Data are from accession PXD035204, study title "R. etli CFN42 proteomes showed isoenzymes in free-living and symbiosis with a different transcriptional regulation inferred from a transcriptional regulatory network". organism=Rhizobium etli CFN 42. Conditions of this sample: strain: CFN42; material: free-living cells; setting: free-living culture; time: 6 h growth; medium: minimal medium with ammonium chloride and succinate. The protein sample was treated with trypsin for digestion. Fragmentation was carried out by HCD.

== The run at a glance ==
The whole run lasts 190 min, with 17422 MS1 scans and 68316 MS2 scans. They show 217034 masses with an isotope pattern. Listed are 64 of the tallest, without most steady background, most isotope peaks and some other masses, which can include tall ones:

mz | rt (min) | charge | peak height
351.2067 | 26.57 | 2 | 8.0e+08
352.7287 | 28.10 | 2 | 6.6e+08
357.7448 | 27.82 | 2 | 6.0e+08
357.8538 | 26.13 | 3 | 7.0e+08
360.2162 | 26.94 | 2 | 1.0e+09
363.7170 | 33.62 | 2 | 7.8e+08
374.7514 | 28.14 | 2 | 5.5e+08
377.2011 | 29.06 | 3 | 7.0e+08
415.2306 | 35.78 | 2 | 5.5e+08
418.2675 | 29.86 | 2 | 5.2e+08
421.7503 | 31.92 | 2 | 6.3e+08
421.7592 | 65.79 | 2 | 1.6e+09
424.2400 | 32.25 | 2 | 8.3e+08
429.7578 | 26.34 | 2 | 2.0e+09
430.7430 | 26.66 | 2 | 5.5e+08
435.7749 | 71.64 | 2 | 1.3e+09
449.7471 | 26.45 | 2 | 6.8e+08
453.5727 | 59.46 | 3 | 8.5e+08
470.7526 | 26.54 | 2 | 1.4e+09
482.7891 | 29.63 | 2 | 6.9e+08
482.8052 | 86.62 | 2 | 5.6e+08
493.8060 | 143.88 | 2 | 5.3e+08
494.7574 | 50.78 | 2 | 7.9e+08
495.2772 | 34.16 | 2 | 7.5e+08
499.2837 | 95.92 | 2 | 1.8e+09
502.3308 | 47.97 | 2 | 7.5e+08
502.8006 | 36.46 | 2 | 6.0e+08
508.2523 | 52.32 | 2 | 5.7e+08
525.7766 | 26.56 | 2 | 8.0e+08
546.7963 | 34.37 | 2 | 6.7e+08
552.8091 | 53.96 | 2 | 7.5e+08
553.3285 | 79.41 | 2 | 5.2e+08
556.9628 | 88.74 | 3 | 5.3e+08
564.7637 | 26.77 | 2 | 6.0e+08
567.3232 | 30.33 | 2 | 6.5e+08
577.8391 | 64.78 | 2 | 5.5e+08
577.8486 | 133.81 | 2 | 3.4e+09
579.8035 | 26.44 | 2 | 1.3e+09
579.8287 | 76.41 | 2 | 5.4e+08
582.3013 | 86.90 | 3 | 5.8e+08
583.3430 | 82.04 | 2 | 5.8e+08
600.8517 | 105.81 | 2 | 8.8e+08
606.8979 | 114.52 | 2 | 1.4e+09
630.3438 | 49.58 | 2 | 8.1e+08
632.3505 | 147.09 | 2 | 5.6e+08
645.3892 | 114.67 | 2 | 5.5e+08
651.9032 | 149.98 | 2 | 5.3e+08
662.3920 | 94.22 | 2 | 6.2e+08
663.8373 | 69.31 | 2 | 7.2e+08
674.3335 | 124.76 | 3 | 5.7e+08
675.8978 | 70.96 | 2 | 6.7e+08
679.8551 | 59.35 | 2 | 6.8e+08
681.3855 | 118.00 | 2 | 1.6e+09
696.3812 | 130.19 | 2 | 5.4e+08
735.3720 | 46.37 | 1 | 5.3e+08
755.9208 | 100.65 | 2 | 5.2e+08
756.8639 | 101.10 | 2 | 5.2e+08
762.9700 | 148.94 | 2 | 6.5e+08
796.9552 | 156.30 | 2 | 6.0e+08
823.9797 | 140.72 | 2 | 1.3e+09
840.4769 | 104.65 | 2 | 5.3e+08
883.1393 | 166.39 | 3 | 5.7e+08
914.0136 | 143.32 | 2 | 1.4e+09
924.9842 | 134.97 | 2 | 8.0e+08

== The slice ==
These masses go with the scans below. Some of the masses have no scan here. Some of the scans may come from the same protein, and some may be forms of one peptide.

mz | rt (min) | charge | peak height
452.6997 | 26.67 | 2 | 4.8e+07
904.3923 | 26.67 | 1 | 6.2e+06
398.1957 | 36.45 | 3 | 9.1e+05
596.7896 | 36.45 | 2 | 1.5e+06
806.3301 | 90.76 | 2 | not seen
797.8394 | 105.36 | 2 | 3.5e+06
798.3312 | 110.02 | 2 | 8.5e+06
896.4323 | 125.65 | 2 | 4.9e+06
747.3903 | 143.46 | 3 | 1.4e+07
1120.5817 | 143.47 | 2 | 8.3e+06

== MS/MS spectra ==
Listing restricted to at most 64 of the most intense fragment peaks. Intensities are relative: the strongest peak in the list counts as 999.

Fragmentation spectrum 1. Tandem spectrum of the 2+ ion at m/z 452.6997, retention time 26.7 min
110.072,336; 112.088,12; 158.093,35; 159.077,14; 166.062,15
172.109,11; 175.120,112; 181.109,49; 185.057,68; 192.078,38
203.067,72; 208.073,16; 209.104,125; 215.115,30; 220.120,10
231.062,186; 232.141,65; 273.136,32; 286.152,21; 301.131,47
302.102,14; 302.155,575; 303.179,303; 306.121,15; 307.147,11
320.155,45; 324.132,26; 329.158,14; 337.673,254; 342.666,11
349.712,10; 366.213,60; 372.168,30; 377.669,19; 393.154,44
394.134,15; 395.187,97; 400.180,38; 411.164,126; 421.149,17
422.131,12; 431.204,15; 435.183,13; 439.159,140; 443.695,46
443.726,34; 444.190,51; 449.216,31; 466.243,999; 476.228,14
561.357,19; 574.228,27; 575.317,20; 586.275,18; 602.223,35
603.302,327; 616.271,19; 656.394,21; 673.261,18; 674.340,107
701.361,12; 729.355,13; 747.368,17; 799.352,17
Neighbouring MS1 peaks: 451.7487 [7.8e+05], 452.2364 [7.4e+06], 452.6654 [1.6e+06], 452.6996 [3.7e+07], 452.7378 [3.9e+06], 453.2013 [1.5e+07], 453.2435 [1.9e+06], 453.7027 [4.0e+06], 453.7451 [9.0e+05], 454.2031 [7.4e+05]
Marked peaks: 175.120 y1; 232.141 y2; 303.179 y3; 466.243 y4; 603.302 y5; 302.155 y5(2+); 674.340 y6; 337.673 y6(2+); 395.187 y7(2+); 231.062 b2; 302.102 b3; 439.159 b4; 602.223 b5; 673.261 b6; 158.093 y1-17; 215.115 y2-17; 286.152 y3-17; 449.216 y4-17; 586.275 y5-17; 329.158 y6-17(2+); 421.149 b4-18; 203.067 a2; 411.164 a4; 574.228 a5; 443.695 precursor-18(2+); 444.190 precursor-17(2+); 181.109 int(AH-28); 209.104 int(AH); 273.136 int(HY-28); 301.131 int(HY); 324.132 int(DAH); 372.168 int(AHY); 110.072 imm. H; 112.088 imm. R-17
Shortlist:
1. DDAHYAGR - 99%
Source protein: Alpha-galactoside ABC transporter, substrate-binding protein (agpA, Q2K083)

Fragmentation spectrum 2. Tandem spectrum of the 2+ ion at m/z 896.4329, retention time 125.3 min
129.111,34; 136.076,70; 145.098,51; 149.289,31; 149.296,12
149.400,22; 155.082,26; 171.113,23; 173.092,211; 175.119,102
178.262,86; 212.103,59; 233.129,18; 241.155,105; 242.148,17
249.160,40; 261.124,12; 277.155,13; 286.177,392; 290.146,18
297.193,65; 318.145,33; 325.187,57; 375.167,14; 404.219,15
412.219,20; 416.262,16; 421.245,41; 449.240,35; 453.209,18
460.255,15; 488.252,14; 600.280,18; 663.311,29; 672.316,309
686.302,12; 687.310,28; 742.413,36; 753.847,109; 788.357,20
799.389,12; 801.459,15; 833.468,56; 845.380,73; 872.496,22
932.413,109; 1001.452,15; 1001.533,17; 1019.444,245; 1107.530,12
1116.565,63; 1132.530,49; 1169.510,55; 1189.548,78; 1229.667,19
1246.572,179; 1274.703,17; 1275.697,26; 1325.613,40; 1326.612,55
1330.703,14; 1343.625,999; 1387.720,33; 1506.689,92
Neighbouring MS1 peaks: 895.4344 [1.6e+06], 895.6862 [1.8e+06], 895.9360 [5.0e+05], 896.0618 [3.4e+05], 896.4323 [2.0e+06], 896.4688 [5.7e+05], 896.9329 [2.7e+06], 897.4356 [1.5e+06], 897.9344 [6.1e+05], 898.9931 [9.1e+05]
Marked peaks: 175.119 y1; 290.146 y2; 453.209 y3; 600.280 y4; 687.310 y5; 788.357 y6; 845.380 y7; 932.413 y8; 1019.444 y9; 1132.530 y10; 1189.548 y11; 1246.572 y12; 1343.625 y13; 672.316 y13(2+); 1506.689 y14; 753.847 y14(2+); 173.092 b2; 286.177 b3; 449.240 b4; 1325.613 y13-18; 663.311 y13-18(2+); 155.082 b2-18; 145.098 a2; 421.245 a4; 171.113 int(GL); 212.103 int(PGG); 233.129 int(YP-28); 249.160 int(IY-28); 261.124 int(YP); 277.155 int(IY); 318.145 int(YPG); 325.187 int(PGGL); 375.167 int(YPGG); 412.219 int(PGGLS); 136.076 imm. Y; 1326.612 y13-18 M+1
Shortlist:
1. TAIYPGGLSSGTSFYDR - 99%
Source protein: Alpha-galactoside ABC transporter, substrate-binding protein (agpA, Q2K083)

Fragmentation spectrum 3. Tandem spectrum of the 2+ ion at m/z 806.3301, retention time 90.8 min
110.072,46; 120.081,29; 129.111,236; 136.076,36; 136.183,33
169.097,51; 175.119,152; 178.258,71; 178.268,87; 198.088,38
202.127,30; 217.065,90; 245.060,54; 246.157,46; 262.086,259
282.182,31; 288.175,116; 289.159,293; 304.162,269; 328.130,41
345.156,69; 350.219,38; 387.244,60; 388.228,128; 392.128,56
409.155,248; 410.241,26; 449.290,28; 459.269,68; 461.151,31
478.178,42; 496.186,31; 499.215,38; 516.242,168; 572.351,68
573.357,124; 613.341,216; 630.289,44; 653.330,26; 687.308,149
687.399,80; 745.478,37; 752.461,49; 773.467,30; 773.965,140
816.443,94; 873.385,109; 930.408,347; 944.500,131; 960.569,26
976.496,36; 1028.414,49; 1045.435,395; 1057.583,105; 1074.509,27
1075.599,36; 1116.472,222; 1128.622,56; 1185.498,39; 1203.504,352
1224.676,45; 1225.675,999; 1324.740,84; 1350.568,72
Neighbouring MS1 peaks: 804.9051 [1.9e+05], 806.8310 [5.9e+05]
Marked peaks: 175.119 y1; 304.162 y2; 516.242 y4; 630.289 y5; 687.308 y6; 873.385 y7; 930.408 y8; 1045.435 y9; 1116.472 y10; 1203.504 y11; 1350.568 y12; 262.086 b2; 409.155 b3; 496.186 b4; 499.215 y4-17; 1028.414 y9-17; 1185.498 y11-18; 198.088 b2-64; 245.060 b2-17; 345.156 b3-64; 392.128 b3-17; 478.178 b4-18; 120.081 imm. F
Shortlist:
1. M[Oxidation]NFSAN[Deamidated]GWGNPDER - 99%
Source protein: Alpha-galactoside ABC transporter, substrate-binding protein (agpA, Q2K083)

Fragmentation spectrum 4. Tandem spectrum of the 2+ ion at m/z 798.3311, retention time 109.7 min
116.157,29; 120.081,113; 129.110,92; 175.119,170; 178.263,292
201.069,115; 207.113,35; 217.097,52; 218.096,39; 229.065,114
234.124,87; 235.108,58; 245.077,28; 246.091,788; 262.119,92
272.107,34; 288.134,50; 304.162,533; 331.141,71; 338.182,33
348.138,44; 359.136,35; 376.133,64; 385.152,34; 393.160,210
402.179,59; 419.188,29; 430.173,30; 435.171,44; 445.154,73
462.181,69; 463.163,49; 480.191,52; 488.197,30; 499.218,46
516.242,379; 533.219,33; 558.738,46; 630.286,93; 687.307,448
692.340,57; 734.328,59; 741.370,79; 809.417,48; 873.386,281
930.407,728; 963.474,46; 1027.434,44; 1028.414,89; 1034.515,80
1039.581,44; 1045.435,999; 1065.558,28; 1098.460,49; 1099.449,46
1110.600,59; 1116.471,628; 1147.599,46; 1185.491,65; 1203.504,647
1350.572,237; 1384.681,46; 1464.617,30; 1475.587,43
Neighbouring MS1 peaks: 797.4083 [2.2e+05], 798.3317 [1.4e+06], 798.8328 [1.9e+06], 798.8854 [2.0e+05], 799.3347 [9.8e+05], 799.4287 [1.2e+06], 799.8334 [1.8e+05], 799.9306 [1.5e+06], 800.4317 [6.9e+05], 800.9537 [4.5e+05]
Against scan 3, the neutral mass is about 16.00 Da lighter. Recurring here: that scan's y5, y6, y7, y8, y9, y10, y11 and y12. Shifted by that mass: that scan's b2 to 246.091, b3 to 393.160, b4 to 480.191.
Marked peaks: 175.119 y1; 304.162 y2; 419.188 y3; 516.242 y4; 630.286 y5; 687.307 y6; 873.386 y7; 930.407 y8; 1045.435 y9; 1116.471 y10; 558.738 y10(2+); 1203.504 y11; 1350.572 y12; 1464.617 y13; 246.091 b2; 393.160 b3; 480.191 b4; 499.218 y4-17; 1027.434 y9-18; 1028.414 y9-17; 1098.460 y10-18; 1099.449 y10-17; 1185.491 y11-18; 229.065 b2-17; 376.133 b3-17; 462.181 b4-18; 463.163 b4-17; 533.219 b5-18; 218.096 a2; 207.113 int(FS-28); 217.097 int(FS-18); 234.124 int(NF-28); 235.108 int(FS); 245.077 int(DE); 262.119 int(NF); 359.136 int(N[Deamidated]GW); 430.173 int(AN[Deamidated]GW); 120.081 imm. F
Shortlist:
1. MNFSAN[Deamidated]GWGNPDER - 99%
Source protein: Alpha-galactoside ABC transporter, substrate-binding protein (agpA, Q2K083)

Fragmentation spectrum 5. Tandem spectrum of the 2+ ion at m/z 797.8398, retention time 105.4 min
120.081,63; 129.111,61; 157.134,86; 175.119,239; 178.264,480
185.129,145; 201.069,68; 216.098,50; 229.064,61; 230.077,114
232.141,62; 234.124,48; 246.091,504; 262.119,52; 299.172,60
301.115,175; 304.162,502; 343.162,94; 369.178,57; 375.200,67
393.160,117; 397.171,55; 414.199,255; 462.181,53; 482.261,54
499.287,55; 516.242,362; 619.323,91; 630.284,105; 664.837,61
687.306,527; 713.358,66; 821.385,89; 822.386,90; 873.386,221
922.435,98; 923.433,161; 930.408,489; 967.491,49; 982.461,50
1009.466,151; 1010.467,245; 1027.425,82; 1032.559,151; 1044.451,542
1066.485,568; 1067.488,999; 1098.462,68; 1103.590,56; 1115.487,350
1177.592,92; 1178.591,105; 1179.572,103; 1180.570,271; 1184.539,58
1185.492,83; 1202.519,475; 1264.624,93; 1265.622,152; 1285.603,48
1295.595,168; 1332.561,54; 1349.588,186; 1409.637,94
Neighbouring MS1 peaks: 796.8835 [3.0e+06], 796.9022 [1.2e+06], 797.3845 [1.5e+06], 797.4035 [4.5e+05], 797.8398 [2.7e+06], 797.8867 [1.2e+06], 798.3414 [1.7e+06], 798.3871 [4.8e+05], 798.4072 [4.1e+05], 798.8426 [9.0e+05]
Relative to scan 4, this peptide measures about 0.98 Da lighter. The peaks in common include that scan's b3, y1, y2, y4, y5, y6, y7 and y8. Shifted by that mass: scan 4's y9 to 1044.451, y10 to 1115.487, y11 to 1202.519, y12 to 1349.588.
Marked peaks: 175.119 y1; 304.162 y2; 516.242 y4; 630.284 y5; 687.306 y6; 873.386 y7; 930.408 y8; 1044.451 y9; 1115.487 y10; 1202.519 y11; 1349.588 y12; 246.091 b2; 393.160 b3; 1027.425 y9-17; 1098.462 y10-17; 1185.492 y11-17; 1332.561 y12-17; 229.064 b2-17; 462.181 b4-18; 234.124 int(NF-28); 262.119 int(NF); 120.081 imm. F
Shortlist:
1. MNFSANGWGNPDER - 99%
Source protein: Alpha-galactoside ABC transporter, substrate-binding protein (agpA, Q2K083)
Probable second peptide in the scan: IANDLGSTSDMLAER (2+), giving 185.129 b2; 299.172 b3; 375.200 y3; 414.199 b4; 619.323 y5; 821.385 y7; 922.435 y8; 1009.466 y9; 1066.485 y10; 1179.572 y11

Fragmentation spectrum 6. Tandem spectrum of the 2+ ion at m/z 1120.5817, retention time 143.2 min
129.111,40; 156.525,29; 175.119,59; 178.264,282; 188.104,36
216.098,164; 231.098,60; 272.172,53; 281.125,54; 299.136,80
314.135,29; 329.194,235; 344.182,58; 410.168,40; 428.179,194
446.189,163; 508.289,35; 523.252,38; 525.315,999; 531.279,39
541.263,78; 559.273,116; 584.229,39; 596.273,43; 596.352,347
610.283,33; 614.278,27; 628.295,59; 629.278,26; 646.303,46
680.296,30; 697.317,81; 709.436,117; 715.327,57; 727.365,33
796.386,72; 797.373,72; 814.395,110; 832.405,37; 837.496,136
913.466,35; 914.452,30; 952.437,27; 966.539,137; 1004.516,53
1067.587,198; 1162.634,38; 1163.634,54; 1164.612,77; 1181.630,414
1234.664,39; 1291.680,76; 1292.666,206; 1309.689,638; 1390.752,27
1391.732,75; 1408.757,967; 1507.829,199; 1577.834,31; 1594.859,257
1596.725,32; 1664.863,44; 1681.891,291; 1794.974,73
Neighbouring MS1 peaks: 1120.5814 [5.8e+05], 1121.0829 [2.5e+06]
Marked peaks: 175.119 y1; 272.172 y2; 329.194 y3; 525.315 y5; 596.352 y6; 709.436 y7; 837.496 y8; 966.539 y9; 1067.587 y10; 1181.630 y11; 1309.689 y12; 1408.757 y13; 1507.829 y14; 1594.859 y15; 1681.891 y16; 1794.974 y17; 216.098 b2; 446.189 b4; 559.273 b5; 646.303 b6; 832.405 b8; 508.289 y5-17; 1164.612 y11-17; 1291.680 y12-18; 1292.666 y12-17; 1390.752 y13-18; 1391.732 y13-17; 1577.834 y15-17; 1664.863 y16-17; 1004.516 y19-17(2+); 299.136 b3-18; 428.179 b4-18; 541.263 b5-18; 628.295 b6-18; 629.278 b6-17; 715.327 b7-18; 814.395 b8-18; 913.466 b9-18; 914.452 b9-17; 188.104 a2; 531.279 a5; 231.098 int(TE); 344.182 int(TEL)
Shortlist:
1. NTTELSSVVQNTEQLAPVGPR - 99%
Source protein: Alpha-galactoside ABC transporter, substrate-binding protein (agpA, Q2K083)

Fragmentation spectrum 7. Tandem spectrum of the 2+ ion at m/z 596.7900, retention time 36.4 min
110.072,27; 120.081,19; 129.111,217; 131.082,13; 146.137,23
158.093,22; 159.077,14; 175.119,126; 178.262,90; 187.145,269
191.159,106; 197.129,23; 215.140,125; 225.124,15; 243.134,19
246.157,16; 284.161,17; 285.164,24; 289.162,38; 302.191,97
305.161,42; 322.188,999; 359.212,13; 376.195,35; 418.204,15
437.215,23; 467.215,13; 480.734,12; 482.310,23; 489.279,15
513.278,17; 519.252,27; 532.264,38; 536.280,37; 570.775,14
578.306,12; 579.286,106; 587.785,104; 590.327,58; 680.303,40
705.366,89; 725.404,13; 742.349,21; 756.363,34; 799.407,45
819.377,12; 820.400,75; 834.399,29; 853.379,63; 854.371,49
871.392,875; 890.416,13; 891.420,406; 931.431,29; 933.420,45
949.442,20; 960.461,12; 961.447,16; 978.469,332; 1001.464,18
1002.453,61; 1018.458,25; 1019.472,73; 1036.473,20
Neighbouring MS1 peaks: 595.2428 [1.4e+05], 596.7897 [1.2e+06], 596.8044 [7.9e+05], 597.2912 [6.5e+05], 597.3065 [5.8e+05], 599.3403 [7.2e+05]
Marked peaks: 175.119 y1; 322.188 y2; 437.215 y3; 680.303 y5; 532.264 y8(2+); 243.134 b2; 513.278 b4; 756.363 b6; 871.392 b7; 1018.458 b8; 158.093 y1-17; 305.161 y2-17; 819.377 y6-17; 933.420 y7-17; 467.215 y7-17(2+); 225.124 b2-18; 853.379 b7-18; 854.371 b7-17; 215.140 a2; 587.785 precursor-18(2+); 120.081 imm. F
Shortlist:
1. ELNRNEDFR - 99%
Source protein: Alpha-galactoside ABC transporter, substrate-binding protein (agpA, Q2K083)

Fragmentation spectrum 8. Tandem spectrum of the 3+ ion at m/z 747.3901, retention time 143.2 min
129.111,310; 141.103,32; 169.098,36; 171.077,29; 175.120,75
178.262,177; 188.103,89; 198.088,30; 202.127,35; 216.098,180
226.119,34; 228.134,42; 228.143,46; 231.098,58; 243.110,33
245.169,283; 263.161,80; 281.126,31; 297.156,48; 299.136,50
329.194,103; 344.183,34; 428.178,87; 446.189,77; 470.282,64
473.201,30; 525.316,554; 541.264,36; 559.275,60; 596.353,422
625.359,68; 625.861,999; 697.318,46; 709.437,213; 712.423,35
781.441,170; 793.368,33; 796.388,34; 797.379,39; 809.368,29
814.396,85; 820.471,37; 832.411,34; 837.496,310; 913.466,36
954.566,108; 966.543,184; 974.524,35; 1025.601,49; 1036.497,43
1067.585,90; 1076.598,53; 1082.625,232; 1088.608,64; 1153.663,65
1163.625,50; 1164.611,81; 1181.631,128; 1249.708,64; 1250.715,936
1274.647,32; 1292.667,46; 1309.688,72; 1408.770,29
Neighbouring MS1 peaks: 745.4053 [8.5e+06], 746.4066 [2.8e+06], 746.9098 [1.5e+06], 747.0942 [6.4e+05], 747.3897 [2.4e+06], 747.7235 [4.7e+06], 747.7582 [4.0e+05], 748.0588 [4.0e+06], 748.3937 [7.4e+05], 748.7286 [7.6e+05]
The same neutral mass as scan 6, at another charge and at about the same time. The peaks in common include scan 6's y6, y7, y8, y9, y10, y11, y12 and y13.
Marked peaks: 175.120 y1; 329.194 y3; 525.316 y5; 263.161 y5(2+); 596.353 y6; 709.437 y7; 837.496 y8; 966.543 y9; 1067.585 y10; 1181.631 y11; 1309.688 y12; 1408.770 y13; 216.098 b2; 446.189 b4; 559.275 b5; 832.411 b8; 820.471 y8-17; 1163.625 y11-18; 1164.611 y11-17; 1292.667 y12-17; 198.088 b2-18; 299.136 b3-18; 428.178 b4-18; 541.264 b5-18; 814.396 b8-18; 913.466 b9-18; 188.103 a2; 141.103 int(AP-28); 169.098 int(AP); 228.134 int(VQ); 231.098 int(TE); 243.110 int(QN); 344.183 int(TEL); 473.201 int(QNTE)
Shortlist:
1. NTTELSSVVQNTEQLAPVGPR - 99%
Source protein: Alpha-galactoside ABC transporter, substrate-binding protein (agpA, Q2K083)

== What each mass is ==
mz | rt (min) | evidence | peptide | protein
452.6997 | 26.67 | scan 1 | DDAHYAGR | agpA
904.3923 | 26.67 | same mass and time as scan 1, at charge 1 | DDAHYAGR | agpA
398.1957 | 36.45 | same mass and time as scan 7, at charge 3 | ELNRNEDFR | agpA
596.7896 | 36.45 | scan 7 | ELNRNEDFR | agpA
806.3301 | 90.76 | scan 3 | M[Oxidation]NFSAN[Deamidated]GWGNPDER | agpA
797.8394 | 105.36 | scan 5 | MNFSANGWGNPDER | agpA
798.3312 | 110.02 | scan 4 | MNFSAN[Deamidated]GWGNPDER | agpA
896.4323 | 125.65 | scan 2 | TAIYPGGLSSGTSFYDR | agpA
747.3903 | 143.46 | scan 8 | NTTELSSVVQNTEQLAPVGPR | agpA
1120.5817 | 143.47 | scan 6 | NTTELSSVVQNTEQLAPVGPR | agpA

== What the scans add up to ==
- Scans 1, 2, 3, 4, 5, 6, 7 and 8: 5 peptides of Alpha-galactoside ABC transporter, substrate-binding protein (agpA, Q2K083). These scans cover residues 386-399, 405-413, 435-451, 536-543 and 551-571 of its 694 residues.